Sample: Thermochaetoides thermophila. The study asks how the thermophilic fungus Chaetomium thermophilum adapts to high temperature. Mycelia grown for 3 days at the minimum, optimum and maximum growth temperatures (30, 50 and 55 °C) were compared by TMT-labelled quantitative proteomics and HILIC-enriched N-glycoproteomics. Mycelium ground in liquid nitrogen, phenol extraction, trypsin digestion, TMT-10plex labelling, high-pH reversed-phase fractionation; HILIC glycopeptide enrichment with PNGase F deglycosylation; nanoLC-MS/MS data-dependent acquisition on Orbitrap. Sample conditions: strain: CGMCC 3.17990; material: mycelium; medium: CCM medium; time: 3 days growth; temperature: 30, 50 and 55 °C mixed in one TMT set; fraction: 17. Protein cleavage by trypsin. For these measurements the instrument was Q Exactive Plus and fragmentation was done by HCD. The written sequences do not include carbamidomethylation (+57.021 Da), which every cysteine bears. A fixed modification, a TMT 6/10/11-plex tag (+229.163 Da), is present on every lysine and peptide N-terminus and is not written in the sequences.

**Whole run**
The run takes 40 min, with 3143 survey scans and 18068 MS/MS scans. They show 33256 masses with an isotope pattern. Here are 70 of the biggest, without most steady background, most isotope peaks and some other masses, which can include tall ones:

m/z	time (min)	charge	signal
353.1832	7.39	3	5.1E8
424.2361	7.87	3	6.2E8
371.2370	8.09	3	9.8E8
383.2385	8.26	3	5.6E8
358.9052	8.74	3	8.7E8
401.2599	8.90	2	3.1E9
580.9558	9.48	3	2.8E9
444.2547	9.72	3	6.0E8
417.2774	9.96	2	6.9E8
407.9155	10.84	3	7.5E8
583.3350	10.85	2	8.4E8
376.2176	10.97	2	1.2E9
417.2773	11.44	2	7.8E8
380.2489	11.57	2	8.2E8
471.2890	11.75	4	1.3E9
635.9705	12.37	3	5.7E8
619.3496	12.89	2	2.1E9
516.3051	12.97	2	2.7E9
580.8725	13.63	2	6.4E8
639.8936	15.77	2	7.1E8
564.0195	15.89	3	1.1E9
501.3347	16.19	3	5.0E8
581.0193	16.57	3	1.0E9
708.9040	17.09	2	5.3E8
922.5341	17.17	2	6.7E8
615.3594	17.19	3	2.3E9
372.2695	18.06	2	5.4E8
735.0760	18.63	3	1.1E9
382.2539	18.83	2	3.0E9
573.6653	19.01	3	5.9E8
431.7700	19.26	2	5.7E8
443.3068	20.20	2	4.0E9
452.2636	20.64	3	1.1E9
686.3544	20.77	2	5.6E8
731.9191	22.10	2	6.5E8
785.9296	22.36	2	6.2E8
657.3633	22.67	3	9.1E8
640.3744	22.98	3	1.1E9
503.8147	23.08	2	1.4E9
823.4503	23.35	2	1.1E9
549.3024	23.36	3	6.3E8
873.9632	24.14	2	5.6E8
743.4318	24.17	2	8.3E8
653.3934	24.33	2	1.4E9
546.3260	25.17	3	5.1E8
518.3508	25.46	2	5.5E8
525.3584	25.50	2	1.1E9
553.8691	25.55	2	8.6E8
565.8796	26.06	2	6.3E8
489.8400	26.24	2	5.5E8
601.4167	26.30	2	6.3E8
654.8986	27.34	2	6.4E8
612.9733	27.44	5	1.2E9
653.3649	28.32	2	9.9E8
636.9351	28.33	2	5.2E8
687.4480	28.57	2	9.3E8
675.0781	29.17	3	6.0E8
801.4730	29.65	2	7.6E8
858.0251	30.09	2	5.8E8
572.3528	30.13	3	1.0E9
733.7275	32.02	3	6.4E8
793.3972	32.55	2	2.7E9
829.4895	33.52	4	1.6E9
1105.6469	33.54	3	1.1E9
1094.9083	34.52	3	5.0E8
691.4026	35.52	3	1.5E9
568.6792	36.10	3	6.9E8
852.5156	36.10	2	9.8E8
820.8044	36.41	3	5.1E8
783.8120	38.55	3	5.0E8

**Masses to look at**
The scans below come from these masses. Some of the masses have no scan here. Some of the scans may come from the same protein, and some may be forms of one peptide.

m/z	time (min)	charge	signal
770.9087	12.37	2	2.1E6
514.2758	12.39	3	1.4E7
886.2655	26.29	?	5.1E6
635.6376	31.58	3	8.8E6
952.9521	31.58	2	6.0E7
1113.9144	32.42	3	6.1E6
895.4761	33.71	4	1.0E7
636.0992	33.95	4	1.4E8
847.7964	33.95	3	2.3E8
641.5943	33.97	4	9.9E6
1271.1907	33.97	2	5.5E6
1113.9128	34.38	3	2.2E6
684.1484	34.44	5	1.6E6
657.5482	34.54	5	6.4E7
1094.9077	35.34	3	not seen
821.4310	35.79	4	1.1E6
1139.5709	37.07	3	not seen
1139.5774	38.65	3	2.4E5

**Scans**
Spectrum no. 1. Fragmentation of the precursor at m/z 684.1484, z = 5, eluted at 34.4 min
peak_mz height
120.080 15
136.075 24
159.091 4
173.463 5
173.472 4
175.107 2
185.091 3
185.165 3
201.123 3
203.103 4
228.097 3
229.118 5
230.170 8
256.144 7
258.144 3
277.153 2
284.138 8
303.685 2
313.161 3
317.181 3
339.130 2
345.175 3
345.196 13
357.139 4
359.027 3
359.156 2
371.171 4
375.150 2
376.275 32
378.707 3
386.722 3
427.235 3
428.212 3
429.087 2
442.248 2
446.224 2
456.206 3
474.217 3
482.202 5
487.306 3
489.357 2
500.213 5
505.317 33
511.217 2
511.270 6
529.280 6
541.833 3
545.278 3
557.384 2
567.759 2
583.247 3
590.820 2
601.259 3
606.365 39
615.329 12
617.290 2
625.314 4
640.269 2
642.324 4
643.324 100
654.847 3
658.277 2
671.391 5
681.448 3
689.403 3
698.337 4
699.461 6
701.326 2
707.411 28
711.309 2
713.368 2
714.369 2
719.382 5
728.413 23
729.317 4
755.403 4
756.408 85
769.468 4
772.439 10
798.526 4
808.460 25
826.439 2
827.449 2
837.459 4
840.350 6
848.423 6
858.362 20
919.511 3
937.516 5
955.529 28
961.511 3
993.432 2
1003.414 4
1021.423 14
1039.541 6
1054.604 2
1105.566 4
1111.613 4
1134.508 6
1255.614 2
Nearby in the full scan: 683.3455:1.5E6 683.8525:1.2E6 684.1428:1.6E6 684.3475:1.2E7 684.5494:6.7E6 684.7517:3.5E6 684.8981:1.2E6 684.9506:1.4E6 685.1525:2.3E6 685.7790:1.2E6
Possible identities:
* DPSNIPWSETGAEYIVESTGVFTTTEK - 99%
Source protein: Glyceraldehyde-3-phosphate dehydrogenase (CTHT_0004880, G0RXZ8, Chaetomium thermophilum)
Ion assignments: 120.080 is F immonium | 136.075 is Y immonium | 159.091 is W immonium | 175.107 is int(TT-CO) | 185.091 is int(PS) | 201.123 is int(VE-CO) | 203.103 is int(TT) | 229.118 is int(VE) | 230.170 is tag ion | 256.144 is int(PW-CO) | 258.144 is int(TGV) | 277.153 is int(YI) | 284.138 is int(PW) | 303.685 is y_3 2+ | 345.175 is int(STGV) | 345.196 is b_1 | 359.156 is int(ETGA) | 371.171 is int(PWS) | 375.150 is int(SETG) | 376.275 is y_1 | 442.248 is b_2 | 487.306 is y_2-H2O | 500.213 is int(PWSE) | 505.317 is y_2 | 511.270 is b_3-H2O | 529.280 is b_3 | 601.259 is int(PWSET) | 606.365 is y_3 | 615.329 is a_4 | 625.314 is b_4-H2O | 643.324 is b_4 | 658.277 is int(PWSETG) | 689.403 is y_4-H2O | 707.411 is y_4 | 728.413 is a_5 | 755.403 is y_12-H2O 2+ | 756.408 is b_5 | 808.460 is y_5 | 937.516 is y_6-H2O | 955.529 is y_6 | 1039.541 is b_7 | 1054.604 is y_7 | 1111.613 is y_8 | 1255.614 is b_9

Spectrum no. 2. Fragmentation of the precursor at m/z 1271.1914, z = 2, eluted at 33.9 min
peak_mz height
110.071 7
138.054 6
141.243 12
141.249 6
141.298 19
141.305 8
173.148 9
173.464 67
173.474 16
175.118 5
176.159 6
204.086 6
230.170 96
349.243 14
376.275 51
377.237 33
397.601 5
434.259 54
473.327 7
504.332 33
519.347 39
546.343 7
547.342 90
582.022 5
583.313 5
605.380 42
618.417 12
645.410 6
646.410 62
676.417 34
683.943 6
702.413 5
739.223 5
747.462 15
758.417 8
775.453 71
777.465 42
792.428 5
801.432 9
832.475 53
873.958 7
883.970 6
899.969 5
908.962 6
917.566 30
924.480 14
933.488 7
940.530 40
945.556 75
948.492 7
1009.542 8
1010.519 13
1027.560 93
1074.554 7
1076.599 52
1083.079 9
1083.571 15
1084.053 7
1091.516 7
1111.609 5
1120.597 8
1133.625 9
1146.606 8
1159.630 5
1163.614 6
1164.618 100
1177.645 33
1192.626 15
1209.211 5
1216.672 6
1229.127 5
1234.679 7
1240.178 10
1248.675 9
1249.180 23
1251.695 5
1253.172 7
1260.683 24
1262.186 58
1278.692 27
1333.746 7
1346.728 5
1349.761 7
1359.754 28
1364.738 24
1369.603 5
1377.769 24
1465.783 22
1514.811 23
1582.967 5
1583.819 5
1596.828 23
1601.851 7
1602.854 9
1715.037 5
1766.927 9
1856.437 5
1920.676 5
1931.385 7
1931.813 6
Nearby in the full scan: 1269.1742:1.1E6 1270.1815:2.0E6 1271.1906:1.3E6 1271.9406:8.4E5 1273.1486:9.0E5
Possible identities:
* FGIVEGLMTTVHSYTATQK - 99%
Source protein: Glyceraldehyde-3-phosphate dehydrogenase (CTHT_0004880, G0RXZ8, Chaetomium thermophilum)
Ion assignments: 110.071 is H immonium | 230.170 is tag ion | 349.243 is a_1 | 376.275 is y_1 | 377.237 is b_1 | 434.259 is b_2 | 504.332 is y_2 | 519.347 is a_3 | 547.342 is b_3 | 605.380 is y_3 | 618.417 is a_4 | 646.410 is b_4 | 676.417 is y_4 | 747.462 is a_5 | 775.453 is b_5 | 777.465 is y_5 | 792.428 is b_13-H2O 2+ | 801.432 is b_13 2+ | 832.475 is b_6 | 873.958 is b_14-H2O 2+ | 883.970 is y_14 2+ | 917.566 is a_7 | 924.480 is b_15-H2O 2+ | 933.488 is b_15 2+ | 940.530 is y_6 | 945.556 is b_7 | 948.492 is y_15 2+ | 1009.542 is y_7-H2O | 1027.560 is y_7 | 1074.554 is b_18-H2O 2+ | 1076.599 is b_8 | 1083.079 is y_18 2+ | 1083.571 is y_18 2+ M+1 | 1146.606 is y_8-H2O | 1159.630 is b_9-H2O | 1164.618 is y_8 | 1177.645 is b_9 | 1260.683 is b_10-H2O | 1262.186 is prec-H2O 2+ | 1278.692 is b_10 | 1346.728 is y_10-H2O | 1349.761 is a_11 | 1359.754 is b_11-H2O | 1364.738 is y_10 | 1377.769 is b_11 | 1465.783 is y_11 | 1514.811 is b_12 | 1596.828 is y_12 | 1601.851 is b_13 | 1602.854 is b_13 M+1 | 1766.927 is y_14

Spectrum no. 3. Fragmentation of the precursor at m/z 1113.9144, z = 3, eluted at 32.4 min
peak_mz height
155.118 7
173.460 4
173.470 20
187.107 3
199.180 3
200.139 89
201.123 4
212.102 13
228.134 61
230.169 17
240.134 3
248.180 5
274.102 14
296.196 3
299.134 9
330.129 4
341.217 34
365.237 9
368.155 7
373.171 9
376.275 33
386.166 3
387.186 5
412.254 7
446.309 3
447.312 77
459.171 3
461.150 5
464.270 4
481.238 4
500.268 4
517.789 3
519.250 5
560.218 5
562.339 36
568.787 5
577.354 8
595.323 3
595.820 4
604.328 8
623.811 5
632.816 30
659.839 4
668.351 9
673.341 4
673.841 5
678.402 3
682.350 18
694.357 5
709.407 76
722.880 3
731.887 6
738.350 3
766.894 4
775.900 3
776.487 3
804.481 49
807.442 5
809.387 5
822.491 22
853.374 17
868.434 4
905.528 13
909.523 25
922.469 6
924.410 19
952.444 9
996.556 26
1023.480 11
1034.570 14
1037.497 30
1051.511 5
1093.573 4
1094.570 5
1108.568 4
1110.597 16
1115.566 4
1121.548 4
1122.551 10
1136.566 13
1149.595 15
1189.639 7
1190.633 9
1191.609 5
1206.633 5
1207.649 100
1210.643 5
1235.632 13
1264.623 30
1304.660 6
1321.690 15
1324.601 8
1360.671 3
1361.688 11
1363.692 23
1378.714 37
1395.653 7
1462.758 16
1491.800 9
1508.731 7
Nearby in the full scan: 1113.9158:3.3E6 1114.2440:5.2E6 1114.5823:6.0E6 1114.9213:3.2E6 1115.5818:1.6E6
Possible identities: no peptide assigned

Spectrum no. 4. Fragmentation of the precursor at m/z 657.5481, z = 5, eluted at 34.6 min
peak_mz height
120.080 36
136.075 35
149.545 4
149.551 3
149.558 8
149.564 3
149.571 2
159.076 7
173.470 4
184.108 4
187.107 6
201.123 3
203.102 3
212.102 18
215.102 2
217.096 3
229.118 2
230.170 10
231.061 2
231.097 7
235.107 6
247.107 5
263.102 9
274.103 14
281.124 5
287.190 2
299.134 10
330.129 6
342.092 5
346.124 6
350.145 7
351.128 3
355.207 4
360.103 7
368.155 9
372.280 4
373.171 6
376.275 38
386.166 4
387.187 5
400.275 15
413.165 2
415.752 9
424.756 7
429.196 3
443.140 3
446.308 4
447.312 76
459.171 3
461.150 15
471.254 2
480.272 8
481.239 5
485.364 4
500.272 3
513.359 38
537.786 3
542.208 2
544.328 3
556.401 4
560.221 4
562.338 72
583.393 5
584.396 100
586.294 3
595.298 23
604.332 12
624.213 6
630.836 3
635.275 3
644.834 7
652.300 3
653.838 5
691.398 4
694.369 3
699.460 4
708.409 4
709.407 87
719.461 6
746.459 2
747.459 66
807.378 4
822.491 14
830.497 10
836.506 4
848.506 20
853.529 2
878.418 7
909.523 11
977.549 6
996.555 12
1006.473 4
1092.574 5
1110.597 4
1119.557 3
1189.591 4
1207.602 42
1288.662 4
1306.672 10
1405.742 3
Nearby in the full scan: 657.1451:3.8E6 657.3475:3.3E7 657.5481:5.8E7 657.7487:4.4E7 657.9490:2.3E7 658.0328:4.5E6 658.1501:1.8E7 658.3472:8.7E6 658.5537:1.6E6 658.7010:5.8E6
Possible identities:
* GILAYTEDDVVSADLLGNPNSSIFDAK as its M+1 isotope - 98%
Source protein: Glyceraldehyde-3-phosphate dehydrogenase (CTHT_0004880, G0RXZ8, Chaetomium thermophilum)
Ion assignments: 120.080 is F immonium | 136.075 is Y immonium | 159.076 is int(SA) | 184.108 is int(NP-CO) | 187.107 is int(VS) | 201.123 is int(SI) | 203.102 is int(TE-CO) | 212.102 is int(NP) | 215.102 is int(DV) | 229.118 is int(DL) | 230.170 is tag ion | 231.061 is int(DD) | 231.097 is int(TE) | 235.107 is int(AY) | 263.102 is int(FD) | 274.103 is int(SAD) | 281.124 is int(PNS-H2O) | 287.190 is b_1 | 299.134 is int(PNS) | 330.129 is int(DDV) | 342.092 is int(EDD-H2O) | 346.124 is int(TED) | 355.207 is y_4 2+ | 360.103 is int(EDD) | 372.280 is a_2 | 373.171 is int(VSAD) | 376.275 is y_1 | 386.166 is int(PNSS) | 387.187 is int(SADL) | 400.275 is b_2 | 429.196 is int(DDVV) | 447.312 is y_2 | 459.171 is int(EDDV) | 461.150 is int(TEDD) | 485.364 is a_3 | 513.359 is b_3 | 544.328 is y_3-H2O | 556.401 is a_4 | 562.338 is y_3 | 584.396 is b_4 | 604.332 is y_9 2+ | 691.398 is y_4-H2O | 709.407 is y_4 | 719.461 is a_5 | 747.459 is b_5 | 822.491 is y_5 | 830.497 is b_6-H2O | 848.506 is b_6 | 909.523 is y_6 | 977.549 is b_7 | 996.555 is y_7 | 1092.574 is b_8 | 1110.597 is y_8 | 1189.591 is b_9-H2O | 1207.602 is b_9 | 1288.662 is b_10-H2O | 1306.672 is b_10 | 1405.742 is b_11

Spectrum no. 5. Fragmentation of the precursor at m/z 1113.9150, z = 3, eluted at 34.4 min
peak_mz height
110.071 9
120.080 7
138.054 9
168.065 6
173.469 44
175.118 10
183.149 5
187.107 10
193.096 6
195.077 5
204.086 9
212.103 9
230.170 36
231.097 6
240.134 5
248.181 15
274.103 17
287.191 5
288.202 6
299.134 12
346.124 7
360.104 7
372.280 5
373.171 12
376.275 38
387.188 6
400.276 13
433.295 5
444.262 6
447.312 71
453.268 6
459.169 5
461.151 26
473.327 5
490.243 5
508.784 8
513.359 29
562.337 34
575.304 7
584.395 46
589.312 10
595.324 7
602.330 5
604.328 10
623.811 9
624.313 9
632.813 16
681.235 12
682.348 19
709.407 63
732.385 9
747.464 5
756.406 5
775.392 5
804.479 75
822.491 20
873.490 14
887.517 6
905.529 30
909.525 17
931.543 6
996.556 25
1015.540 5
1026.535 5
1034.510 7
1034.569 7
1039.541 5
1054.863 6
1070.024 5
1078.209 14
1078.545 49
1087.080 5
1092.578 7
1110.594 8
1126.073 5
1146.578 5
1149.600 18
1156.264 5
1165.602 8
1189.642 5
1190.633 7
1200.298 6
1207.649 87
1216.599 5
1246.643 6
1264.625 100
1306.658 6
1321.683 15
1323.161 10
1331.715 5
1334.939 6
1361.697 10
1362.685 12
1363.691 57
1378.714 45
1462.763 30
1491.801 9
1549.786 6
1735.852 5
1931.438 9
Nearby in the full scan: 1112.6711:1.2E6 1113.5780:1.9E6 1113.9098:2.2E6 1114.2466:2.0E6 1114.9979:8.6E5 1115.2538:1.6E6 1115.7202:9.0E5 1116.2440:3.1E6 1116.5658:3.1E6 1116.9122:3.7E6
Possible identities: none found

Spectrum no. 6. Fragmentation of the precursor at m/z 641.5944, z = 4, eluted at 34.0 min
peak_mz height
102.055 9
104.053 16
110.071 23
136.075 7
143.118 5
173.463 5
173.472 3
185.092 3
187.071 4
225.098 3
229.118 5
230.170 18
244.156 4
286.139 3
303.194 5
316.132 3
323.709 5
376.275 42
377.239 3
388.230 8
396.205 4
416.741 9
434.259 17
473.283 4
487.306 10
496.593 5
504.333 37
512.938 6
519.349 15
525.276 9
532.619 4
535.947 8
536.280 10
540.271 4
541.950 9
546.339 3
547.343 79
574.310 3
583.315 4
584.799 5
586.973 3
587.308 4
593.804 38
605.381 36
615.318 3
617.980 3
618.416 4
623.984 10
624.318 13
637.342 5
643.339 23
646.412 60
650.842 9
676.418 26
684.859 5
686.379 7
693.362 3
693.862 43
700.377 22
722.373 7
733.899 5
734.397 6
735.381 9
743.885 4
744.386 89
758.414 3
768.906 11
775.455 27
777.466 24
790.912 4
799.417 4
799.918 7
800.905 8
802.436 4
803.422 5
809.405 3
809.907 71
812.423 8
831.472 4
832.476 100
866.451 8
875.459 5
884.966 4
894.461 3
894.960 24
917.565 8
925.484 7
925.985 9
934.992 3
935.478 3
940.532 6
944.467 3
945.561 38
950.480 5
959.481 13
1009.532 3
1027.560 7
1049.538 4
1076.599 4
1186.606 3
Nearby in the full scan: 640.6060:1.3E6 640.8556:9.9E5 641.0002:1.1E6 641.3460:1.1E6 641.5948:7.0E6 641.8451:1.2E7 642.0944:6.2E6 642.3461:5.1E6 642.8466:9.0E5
Possible identities: not identified

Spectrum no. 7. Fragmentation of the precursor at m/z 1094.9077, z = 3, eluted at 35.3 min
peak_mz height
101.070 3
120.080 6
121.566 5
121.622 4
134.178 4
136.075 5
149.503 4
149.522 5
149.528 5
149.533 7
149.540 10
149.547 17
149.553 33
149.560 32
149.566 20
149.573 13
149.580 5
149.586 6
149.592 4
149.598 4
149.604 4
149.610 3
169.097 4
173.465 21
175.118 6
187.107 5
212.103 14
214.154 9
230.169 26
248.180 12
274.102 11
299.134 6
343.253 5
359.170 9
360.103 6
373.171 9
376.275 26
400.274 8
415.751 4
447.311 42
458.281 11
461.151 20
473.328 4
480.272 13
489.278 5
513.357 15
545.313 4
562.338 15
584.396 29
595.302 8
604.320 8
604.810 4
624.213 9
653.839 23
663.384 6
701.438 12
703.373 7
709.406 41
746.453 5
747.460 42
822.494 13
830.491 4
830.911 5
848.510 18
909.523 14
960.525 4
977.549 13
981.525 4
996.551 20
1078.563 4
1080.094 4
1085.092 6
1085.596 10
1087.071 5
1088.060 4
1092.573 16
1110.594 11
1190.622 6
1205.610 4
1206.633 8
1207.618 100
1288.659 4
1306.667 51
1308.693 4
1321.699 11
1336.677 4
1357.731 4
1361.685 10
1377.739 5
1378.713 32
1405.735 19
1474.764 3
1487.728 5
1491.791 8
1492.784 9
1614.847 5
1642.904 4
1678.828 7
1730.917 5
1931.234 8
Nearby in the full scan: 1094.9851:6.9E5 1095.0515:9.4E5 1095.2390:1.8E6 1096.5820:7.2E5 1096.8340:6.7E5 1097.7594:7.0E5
Possible identities:
* GILAYTEDDVVSADLLGNPNSSIFDAK - 99%
Source protein: Glyceraldehyde-3-phosphate dehydrogenase (CTHT_0004880, G0RXZ8, Chaetomium thermophilum)
Ion assignments: 120.080 is F immonium | 136.075 is Y immonium | 169.097 is int(VS-H2O) | 187.107 is int(VS) | 212.103 is int(NP) | 230.169 is tag ion | 274.102 is int(SAD) | 299.134 is int(PNS) | 360.103 is int(EDD) | 373.171 is int(VSAD) | 376.275 is y_1 | 400.274 is b_2 | 447.311 is y_2 | 461.151 is int(TEDD) | 513.357 is b_3 | 545.313 is y_3-NH3 | 562.338 is y_3 | 584.396 is b_4 | 709.406 is y_4 | 747.460 is b_5 | 822.494 is y_5 | 830.491 is b_6-H2O | 848.510 is b_6 | 909.523 is y_6 | 977.549 is b_7 | 996.551 is y_7 | 1087.071 is y_19-H2O 2+ | 1092.573 is b_8 | 1110.594 is y_8 | 1190.622 is y_9-NH3 | 1288.659 is b_10-H2O | 1306.667 is b_10 | 1321.699 is y_10 | 1361.685 is y_11-NH3 | 1377.739 is a_11 | 1378.713 is y_11 | 1405.735 is b_11 | 1474.764 is b_12-H2O | 1491.791 is y_12 | 1492.784 is b_12 | 1678.828 is b_14

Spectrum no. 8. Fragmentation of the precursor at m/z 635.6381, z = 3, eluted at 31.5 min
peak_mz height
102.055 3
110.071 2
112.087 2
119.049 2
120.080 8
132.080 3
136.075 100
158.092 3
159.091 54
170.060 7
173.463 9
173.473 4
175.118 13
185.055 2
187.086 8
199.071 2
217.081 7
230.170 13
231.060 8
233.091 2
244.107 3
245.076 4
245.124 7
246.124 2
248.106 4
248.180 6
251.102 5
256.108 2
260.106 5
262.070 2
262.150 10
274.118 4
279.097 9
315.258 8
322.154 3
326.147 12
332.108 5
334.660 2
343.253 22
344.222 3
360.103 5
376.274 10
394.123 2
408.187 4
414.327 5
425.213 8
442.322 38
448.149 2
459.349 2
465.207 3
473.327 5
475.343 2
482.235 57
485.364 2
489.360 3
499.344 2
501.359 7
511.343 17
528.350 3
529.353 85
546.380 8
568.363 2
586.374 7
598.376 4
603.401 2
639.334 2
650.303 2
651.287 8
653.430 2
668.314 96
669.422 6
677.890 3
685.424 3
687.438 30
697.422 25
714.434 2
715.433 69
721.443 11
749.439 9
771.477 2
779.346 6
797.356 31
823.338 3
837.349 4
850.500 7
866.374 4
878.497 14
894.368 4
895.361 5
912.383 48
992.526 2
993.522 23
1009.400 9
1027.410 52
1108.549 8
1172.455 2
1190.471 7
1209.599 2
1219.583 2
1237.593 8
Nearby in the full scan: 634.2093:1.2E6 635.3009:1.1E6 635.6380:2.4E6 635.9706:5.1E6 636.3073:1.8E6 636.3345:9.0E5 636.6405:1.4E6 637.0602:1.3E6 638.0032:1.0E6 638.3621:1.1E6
Possible identities:
* LVSWYDN(deam)EWGYSR - 99%
Source protein: Glyceraldehyde-3-phosphate dehydrogenase (CTHT_0004880, G0RXZ8, Chaetomium thermophilum)
Ion assignments: 102.055 is E immonium | 112.087 is R-NH3 immonium | 136.075 is Y immonium | 158.092 is y_1-NH3 | 159.091 is W immonium | 175.118 is y_1 | 217.081 is int(N(deam)E-CO) | 230.170 is tag ion | 231.060 is int(DN(deam)) | 233.091 is int(YS-H2O) | 244.107 is int(WG) | 245.076 is int(N(deam)E) | 245.124 is y_2-NH3 | 246.124 is int(SW-CO) | 251.102 is int(YS) | 256.108 is int(SW-H2O) | 262.150 is y_2 | 274.118 is int(SW) | 279.097 is int(YD) | 315.258 is a_1 | 326.147 is y_5-NH3 2+ | 334.660 is y_5 2+ | 343.253 is b_1 | 360.103 is int(DN(deam)E) | 394.123 is int(YDN(deam)) | 408.187 is y_3-NH3 | 414.327 is a_2 | 425.213 is y_3 | 442.322 is b_2 | 465.207 is y_4-NH3 | 482.235 is y_4 | 501.359 is a_3 | 511.343 is b_3-H2O | 529.353 is b_3 | 650.303 is y_5-H2O | 651.287 is y_5-NH3 | 668.314 is y_5 | 687.438 is a_4 | 697.422 is b_4-H2O | 715.433 is b_4 | 779.346 is y_6-H2O | 797.356 is y_6 | 850.500 is a_5 | 878.497 is b_5 | 894.368 is y_7-H2O | 895.361 is y_7-NH3 | 912.383 is y_7 | 993.522 is b_6 | 1009.400 is y_8-H2O | 1027.410 is y_8 | 1108.549 is b_7 | 1172.455 is y_9-H2O | 1190.471 is y_9 | 1209.599 is a_8 | 1219.583 is b_8-H2O | 1237.593 is b_8

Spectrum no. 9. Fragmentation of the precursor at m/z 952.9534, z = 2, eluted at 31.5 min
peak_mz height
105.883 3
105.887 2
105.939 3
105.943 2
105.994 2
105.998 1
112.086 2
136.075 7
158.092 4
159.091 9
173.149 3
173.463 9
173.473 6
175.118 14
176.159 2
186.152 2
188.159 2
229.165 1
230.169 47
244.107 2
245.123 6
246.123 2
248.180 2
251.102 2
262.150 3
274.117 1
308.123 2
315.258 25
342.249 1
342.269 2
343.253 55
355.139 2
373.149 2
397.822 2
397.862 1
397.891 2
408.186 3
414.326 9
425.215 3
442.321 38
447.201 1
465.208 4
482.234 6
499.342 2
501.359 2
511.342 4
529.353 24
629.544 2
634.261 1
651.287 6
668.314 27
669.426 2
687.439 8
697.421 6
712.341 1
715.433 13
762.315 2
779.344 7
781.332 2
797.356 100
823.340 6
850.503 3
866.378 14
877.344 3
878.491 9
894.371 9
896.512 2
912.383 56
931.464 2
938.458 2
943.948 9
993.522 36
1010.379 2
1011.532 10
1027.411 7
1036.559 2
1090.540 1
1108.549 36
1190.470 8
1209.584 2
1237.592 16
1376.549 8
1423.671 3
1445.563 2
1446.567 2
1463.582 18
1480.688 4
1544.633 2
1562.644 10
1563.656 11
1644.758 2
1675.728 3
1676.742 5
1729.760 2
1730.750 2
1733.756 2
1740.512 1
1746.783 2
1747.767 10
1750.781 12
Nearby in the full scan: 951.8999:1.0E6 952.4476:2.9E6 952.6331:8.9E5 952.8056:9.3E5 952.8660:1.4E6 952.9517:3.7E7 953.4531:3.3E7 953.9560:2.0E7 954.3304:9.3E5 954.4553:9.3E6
The same neutral mass as scan 8, in a different charge state and at about the same time. Shared peaks include that scan's y_2, y_3, y_4, y_5, y_6, y_7, y_8 and y_9.
Possible identities:
* LVSWYDN(deam)EWGYSR - 99%
Source protein: Glyceraldehyde-3-phosphate dehydrogenase (CTHT_0004880, G0RXZ8, Chaetomium thermophilum)
Ion assignments: 112.086 is R-NH3 immonium | 136.075 is Y immonium | 158.092 is y_1-NH3 | 159.091 is W immonium | 175.118 is y_1 | 230.169 is tag ion | 244.107 is int(WG) | 245.123 is y_2-NH3 | 246.123 is int(SW-CO) | 251.102 is int(YS) | 262.150 is y_2 | 274.117 is int(SW) | 308.123 is int(GYS) | 315.258 is a_1 | 343.253 is b_1 | 355.139 is int(EWG-H2O) | 373.149 is int(EWG) | 408.186 is y_3-NH3 | 414.326 is a_2 | 425.215 is y_3 | 442.321 is b_2 | 465.208 is y_4-NH3 | 482.234 is y_4 | 501.359 is a_3 | 511.342 is b_3-H2O | 529.353 is b_3 | 651.287 is y_5-NH3 | 668.314 is y_5 | 687.439 is a_4 | 697.421 is b_4-H2O | 715.433 is b_4 | 779.344 is y_6-H2O | 797.356 is y_6 | 850.503 is a_5 | 878.491 is b_5 | 894.371 is y_7-H2O | 912.383 is y_7 | 943.948 is prec-H2O 2+ | 993.522 is b_6 | 1010.379 is y_8-NH3 | 1027.411 is y_8 | 1090.540 is b_7-H2O | 1108.549 is b_7 | 1190.470 is y_9 | 1237.592 is b_8 | 1376.549 is y_10 | 1423.671 is b_9 | 1445.563 is y_11-H2O | 1446.567 is y_11-NH3 | 1463.582 is y_11 | 1480.688 is b_10 | 1544.633 is y_12-H2O | 1562.644 is y_12 | 1563.656 is y_12 M+1

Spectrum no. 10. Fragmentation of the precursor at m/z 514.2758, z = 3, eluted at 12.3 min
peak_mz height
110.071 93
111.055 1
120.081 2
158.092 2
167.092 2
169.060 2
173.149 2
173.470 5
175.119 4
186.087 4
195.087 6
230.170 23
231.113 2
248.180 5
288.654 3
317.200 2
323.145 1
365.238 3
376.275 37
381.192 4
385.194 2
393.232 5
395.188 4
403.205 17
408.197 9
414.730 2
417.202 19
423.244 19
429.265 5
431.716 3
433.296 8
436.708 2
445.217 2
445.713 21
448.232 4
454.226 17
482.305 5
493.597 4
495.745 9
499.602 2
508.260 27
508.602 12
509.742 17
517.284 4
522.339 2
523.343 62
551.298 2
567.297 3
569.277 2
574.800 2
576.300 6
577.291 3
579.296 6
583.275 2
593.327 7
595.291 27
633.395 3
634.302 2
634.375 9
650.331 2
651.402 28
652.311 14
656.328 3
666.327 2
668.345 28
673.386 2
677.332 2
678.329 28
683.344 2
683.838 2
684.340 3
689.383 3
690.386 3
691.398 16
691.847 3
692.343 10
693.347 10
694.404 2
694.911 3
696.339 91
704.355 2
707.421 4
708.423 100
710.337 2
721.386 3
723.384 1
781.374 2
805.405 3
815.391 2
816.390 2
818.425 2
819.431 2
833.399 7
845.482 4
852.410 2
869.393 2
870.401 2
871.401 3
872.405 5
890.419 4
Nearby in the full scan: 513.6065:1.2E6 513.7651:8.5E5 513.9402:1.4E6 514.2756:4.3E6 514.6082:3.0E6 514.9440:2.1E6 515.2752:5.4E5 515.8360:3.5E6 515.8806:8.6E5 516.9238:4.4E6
Possible identities:
* YDSTHGQFK - 99%
Source protein: Glyceraldehyde-3-phosphate dehydrogenase (CTHT_0004880, G0RXZ8, Chaetomium thermophilum)
Ion assignments: 110.071 is H immonium | 120.081 is F immonium | 158.092 is int(GQ-CO) | 167.092 is int(HG-CO) | 186.087 is int(GQ) | 195.087 is int(HG) | 230.170 is tag ion | 323.145 is int(HGQ) | 365.238 is a_1 | 376.275 is y_1 | 393.232 is b_1 | 408.197 is b_5-H2O 2+ | 414.730 is y_5-NH3 2+ | 417.202 is b_5 2+ | 423.244 is y_5 2+ | 436.708 is b_6-H2O 2+ | 445.713 is b_6 2+ | 508.260 is b_2 | 508.602 is prec-NH3 3+ | 509.742 is b_7 2+ | 517.284 is y_7 2+ | 523.343 is y_2 | 567.297 is a_3 | 574.800 is y_8 2+ | 583.275 is b_8 2+ | 595.291 is b_3 | 633.395 is y_3-H2O | 634.375 is y_3-NH3 | 651.402 is y_3 | 668.345 is a_4 | 678.329 is b_4-H2O | 691.398 is y_4-NH3 | 696.339 is b_4 | 708.423 is y_4 | 805.405 is a_5 | 815.391 is b_5-H2O | 816.390 is b_5-H2O M+1 | 833.399 is b_5 | 845.482 is y_5 | 872.405 is b_6-H2O | 890.419 is b_6

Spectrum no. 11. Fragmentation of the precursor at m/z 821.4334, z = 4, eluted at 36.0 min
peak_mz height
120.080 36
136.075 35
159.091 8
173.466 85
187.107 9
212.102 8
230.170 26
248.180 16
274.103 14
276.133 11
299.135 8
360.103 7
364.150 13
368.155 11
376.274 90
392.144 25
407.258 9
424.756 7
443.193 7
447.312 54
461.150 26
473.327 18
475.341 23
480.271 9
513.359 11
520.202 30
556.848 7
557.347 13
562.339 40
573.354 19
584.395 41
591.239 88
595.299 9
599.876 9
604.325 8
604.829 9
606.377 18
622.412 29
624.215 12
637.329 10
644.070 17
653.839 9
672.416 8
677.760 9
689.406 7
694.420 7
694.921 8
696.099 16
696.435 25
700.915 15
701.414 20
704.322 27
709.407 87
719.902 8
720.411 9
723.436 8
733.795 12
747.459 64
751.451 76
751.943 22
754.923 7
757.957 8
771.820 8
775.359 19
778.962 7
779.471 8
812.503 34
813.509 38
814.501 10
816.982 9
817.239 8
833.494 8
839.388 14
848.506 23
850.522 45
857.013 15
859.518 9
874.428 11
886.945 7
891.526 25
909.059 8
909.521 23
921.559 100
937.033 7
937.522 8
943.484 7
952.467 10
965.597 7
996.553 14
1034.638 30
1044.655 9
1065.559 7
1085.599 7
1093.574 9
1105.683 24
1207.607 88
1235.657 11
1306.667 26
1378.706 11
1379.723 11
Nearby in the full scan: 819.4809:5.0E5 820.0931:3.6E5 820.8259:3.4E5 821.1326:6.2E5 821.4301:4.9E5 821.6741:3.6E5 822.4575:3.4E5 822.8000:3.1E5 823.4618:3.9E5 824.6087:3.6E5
Same neutral mass as scan 7, in a different charge state. Recurring here: that scan's b_10, y_1, y_2, y_3, y_4, y_6, y_7 and y_11.
Possible identities:
* GILAYTEDDVVSADLLGNPNSSIFDAK - 99%
Source protein: Glyceraldehyde-3-phosphate dehydrogenase (CTHT_0004880, G0RXZ8, Chaetomium thermophilum)
Ion assignments: 120.080 is F immonium | 136.075 is Y immonium | 230.170 is tag ion | 274.103 is int(SAD) | 299.135 is int(PNS) | 360.103 is int(EDD) | 376.274 is y_1 | 447.312 is y_2 | 461.150 is int(TEDD) | 513.359 is b_3 | 562.339 is y_3 | 584.395 is b_4 | 604.325 is y_9 2+ | 604.829 is y_9 2+ M+1 | 709.407 is y_4 | 747.459 is b_5 | 848.506 is b_6 | 909.521 is y_6 | 996.553 is y_7 | 1093.574 is y_8-NH3 | 1207.607 is b_9 | 1306.667 is b_10 | 1378.706 is y_11

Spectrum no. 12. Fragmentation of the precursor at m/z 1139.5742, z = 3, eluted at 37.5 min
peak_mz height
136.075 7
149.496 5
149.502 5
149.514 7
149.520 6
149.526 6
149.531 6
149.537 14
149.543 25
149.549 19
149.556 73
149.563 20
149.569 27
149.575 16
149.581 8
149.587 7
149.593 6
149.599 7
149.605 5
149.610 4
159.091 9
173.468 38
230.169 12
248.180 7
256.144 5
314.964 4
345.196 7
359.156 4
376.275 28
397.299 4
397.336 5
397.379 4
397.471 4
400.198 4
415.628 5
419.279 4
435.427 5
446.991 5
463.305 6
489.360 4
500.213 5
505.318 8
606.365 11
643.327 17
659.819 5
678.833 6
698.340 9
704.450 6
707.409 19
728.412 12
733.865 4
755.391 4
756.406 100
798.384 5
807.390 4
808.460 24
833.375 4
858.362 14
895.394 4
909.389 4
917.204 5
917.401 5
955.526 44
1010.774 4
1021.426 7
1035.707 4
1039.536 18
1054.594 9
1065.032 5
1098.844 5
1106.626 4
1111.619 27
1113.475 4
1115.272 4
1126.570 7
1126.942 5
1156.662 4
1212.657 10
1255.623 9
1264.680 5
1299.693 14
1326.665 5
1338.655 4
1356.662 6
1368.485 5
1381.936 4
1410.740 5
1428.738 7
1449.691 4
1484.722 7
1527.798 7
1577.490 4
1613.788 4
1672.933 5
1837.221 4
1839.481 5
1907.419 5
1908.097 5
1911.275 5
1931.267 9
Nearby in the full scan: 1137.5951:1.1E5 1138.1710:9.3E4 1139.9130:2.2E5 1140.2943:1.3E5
Same neutral mass as scan 1, in a different charge state, but 3 min later. Recurring here: that scan's y_1, y_2, y_3, y_4, y_5, y_6, y_7 and y_8.
Possible identities:
* DPSNIPWSETGAEYIVESTGVFTTTEK - 99%
Source protein: Glyceraldehyde-3-phosphate dehydrogenase (CTHT_0004880, G0RXZ8, Chaetomium thermophilum)
Ion assignments: 136.075 is Y immonium | 159.091 is W immonium | 230.169 is tag ion | 345.196 is b_1 | 359.156 is int(ETGA) | 376.275 is y_1 | 500.213 is int(PWSE) | 505.318 is y_2 | 606.365 is y_3 | 643.327 is b_4 | 707.409 is y_4 | 728.412 is a_5 | 756.406 is b_5 | 808.460 is y_5 | 955.526 is y_6 | 1039.536 is b_7 | 1054.594 is y_7 | 1111.619 is y_8 | 1126.570 is b_8 | 1212.657 is y_9 | 1255.623 is b_9 | 1299.693 is y_10 | 1338.655 is b_10-H2O | 1356.662 is b_10 | 1410.740 is y_11-H2O | 1428.738 is y_11 | 1484.722 is b_12 | 1527.798 is y_12

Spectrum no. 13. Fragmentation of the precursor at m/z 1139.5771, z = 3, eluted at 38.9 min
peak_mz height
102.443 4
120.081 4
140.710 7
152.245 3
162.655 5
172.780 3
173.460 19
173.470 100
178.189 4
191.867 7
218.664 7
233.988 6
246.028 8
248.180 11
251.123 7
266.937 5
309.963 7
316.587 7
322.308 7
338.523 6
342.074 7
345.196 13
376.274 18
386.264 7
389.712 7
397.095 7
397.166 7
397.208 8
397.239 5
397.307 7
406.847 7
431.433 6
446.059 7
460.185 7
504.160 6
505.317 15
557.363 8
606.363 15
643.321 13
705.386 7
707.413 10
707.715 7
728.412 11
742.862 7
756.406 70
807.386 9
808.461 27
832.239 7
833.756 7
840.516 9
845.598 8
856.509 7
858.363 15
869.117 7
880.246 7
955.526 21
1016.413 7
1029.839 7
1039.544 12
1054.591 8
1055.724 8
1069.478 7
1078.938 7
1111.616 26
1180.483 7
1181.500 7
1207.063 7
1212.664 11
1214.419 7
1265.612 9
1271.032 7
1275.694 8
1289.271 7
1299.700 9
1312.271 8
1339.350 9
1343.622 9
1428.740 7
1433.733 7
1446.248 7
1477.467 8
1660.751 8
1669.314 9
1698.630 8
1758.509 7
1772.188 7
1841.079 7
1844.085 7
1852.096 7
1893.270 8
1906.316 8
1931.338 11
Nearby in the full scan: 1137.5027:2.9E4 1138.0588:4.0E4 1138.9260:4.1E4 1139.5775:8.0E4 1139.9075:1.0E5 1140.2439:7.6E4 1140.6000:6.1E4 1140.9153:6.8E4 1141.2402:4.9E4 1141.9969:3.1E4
The same neutral mass as scan 1, at another charge, but 4 min later. The peaks in common include that scan's y_1, y_2, y_3, y_4, y_5, y_6, y_7 and y_8.
Possible identities:
* DPSNIPWSETGAEYIVESTGVFTTTEK - 99%
Source protein: Glyceraldehyde-3-phosphate dehydrogenase (CTHT_0004880, G0RXZ8, Chaetomium thermophilum)
Ion assignments: 120.081 is F immonium | 345.196 is b_1 | 376.274 is y_1 | 505.317 is y_2 | 606.363 is y_3 | 643.321 is b_4 | 707.413 is y_4 | 728.412 is a_5 | 756.406 is b_5 | 808.461 is y_5 | 955.526 is y_6 | 1039.544 is b_7 | 1054.591 is y_7 | 1111.616 is y_8 | 1212.664 is y_9 | 1299.700 is y_10 | 1428.740 is y_11

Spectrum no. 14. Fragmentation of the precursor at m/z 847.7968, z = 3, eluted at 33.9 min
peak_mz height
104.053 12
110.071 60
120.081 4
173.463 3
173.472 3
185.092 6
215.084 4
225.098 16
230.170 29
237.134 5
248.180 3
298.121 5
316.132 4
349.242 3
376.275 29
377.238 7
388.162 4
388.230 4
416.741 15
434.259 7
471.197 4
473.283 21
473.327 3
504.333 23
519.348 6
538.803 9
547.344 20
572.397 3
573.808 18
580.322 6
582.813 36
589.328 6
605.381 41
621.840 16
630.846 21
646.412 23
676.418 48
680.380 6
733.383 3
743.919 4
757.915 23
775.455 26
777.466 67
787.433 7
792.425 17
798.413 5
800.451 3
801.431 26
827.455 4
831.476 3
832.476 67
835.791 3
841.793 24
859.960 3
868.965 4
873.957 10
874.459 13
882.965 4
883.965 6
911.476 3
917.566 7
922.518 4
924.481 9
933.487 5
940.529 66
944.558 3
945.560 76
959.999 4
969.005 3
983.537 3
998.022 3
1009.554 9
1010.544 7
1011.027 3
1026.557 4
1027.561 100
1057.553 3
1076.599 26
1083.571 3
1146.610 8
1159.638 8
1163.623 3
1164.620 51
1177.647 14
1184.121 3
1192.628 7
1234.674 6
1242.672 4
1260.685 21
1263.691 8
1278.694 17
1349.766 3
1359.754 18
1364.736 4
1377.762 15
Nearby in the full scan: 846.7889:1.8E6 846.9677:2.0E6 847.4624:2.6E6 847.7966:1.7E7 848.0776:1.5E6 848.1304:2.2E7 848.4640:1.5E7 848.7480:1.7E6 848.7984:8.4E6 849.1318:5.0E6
The same neutral mass as scan 2, at another charge and at about the same time. Shared peaks include that scan's y_3, y_4, y_5, y_6, y_7, y_8, y_10 and y_14 2+.
Possible identities:
* FGIVEGLMTTVHSYTATQK - 99%
Source protein: Glyceraldehyde-3-phosphate dehydrogenase (CTHT_0004880, G0RXZ8, Chaetomium thermophilum)
Ion assignments: 104.053 is M immonium | 110.071 is H immonium | 120.081 is F immonium | 225.098 is int(HS) | 230.170 is tag ion | 237.134 is int(VH) | 349.242 is a_1 | 376.275 is y_1 | 377.238 is b_1 | 388.162 is int(HSY) | 434.259 is b_2 | 504.333 is y_2 | 519.348 is a_3 | 547.344 is b_3 | 573.808 is y_8-H2O 2+ | 582.813 is y_8 2+ | 605.381 is y_3 | 646.412 is b_4 | 676.418 is y_4 | 757.915 is b_12 2+ | 775.455 is b_5 | 777.466 is y_5 | 792.425 is b_13-H2O 2+ | 801.431 is b_13 2+ | 832.476 is b_6 | 841.793 is prec-H2O 3+ | 873.957 is b_14-H2O 2+ | 874.459 is b_14-H2O 2+ M+1 | 882.965 is b_14 2+ | 883.965 is y_14 2+ | 917.566 is a_7 | 922.518 is y_6-H2O | 924.481 is b_15-H2O 2+ | 933.487 is b_15 2+ | 940.529 is y_6 | 945.560 is b_7 | 959.999 is b_16-H2O 2+ | 969.005 is b_16 2+ | 998.022 is y_16 2+ | 1009.554 is y_7-H2O | 1027.561 is y_7 | 1076.599 is b_8 | 1146.610 is y_8-H2O | 1159.638 is b_9-H2O | 1164.620 is y_8 | 1177.647 is b_9 | 1260.685 is b_10-H2O | 1263.691 is y_9 | 1278.694 is b_10 | 1349.766 is a_11 | 1359.754 is b_11-H2O | 1364.736 is y_10 | 1377.762 is b_11

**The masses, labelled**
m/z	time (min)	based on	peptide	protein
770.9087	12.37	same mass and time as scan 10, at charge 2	YDSTHGQFK	Glyceraldehyde-3-phosphate dehydrogenase (G0RXZ8)
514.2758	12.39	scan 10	YDSTHGQFK	Glyceraldehyde-3-phosphate dehydrogenase (G0RXZ8)
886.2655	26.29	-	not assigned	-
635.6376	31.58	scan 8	LVSWYDN(deam)EWGYSR	Glyceraldehyde-3-phosphate dehydrogenase (G0RXZ8)
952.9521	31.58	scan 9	LVSWYDN(deam)EWGYSR	Glyceraldehyde-3-phosphate dehydrogenase (G0RXZ8)
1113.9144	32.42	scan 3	not assigned	-
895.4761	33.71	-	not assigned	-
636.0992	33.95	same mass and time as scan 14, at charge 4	FGIVEGLMTTVHSYTATQK	Glyceraldehyde-3-phosphate dehydrogenase (G0RXZ8)
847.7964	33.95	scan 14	FGIVEGLMTTVHSYTATQK	Glyceraldehyde-3-phosphate dehydrogenase (G0RXZ8)
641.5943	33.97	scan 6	not assigned	-
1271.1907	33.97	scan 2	FGIVEGLMTTVHSYTATQK	Glyceraldehyde-3-phosphate dehydrogenase (G0RXZ8)
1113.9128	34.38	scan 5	not assigned	-
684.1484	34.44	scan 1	DPSNIPWSETGAEYIVESTGVFTTTEK	Glyceraldehyde-3-phosphate dehydrogenase (G0RXZ8)
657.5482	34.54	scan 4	GILAYTEDDVVSADLLGNPNSSIFDAK as its M+1 isotope	Glyceraldehyde-3-phosphate dehydrogenase (G0RXZ8)
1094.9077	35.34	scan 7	GILAYTEDDVVSADLLGNPNSSIFDAK	Glyceraldehyde-3-phosphate dehydrogenase (G0RXZ8)
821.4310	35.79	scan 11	GILAYTEDDVVSADLLGNPNSSIFDAK	Glyceraldehyde-3-phosphate dehydrogenase (G0RXZ8)
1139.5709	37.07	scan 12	DPSNIPWSETGAEYIVESTGVFTTTEK	Glyceraldehyde-3-phosphate dehydrogenase (G0RXZ8)
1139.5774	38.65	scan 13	DPSNIPWSETGAEYIVESTGVFTTTEK	Glyceraldehyde-3-phosphate dehydrogenase (G0RXZ8)

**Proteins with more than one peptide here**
- Scans 1, 2, 4, 7, 8, 9, 10, 11, 12, 13 and 14: 5 peptides of Glyceraldehyde-3-phosphate dehydrogenase (CTHT_0004880, G0RXZ8, Chaetomium thermophilum). These scans cover residues 48-56, 80-106, 167-185, 271-297 and 309-321 of its 338 residues.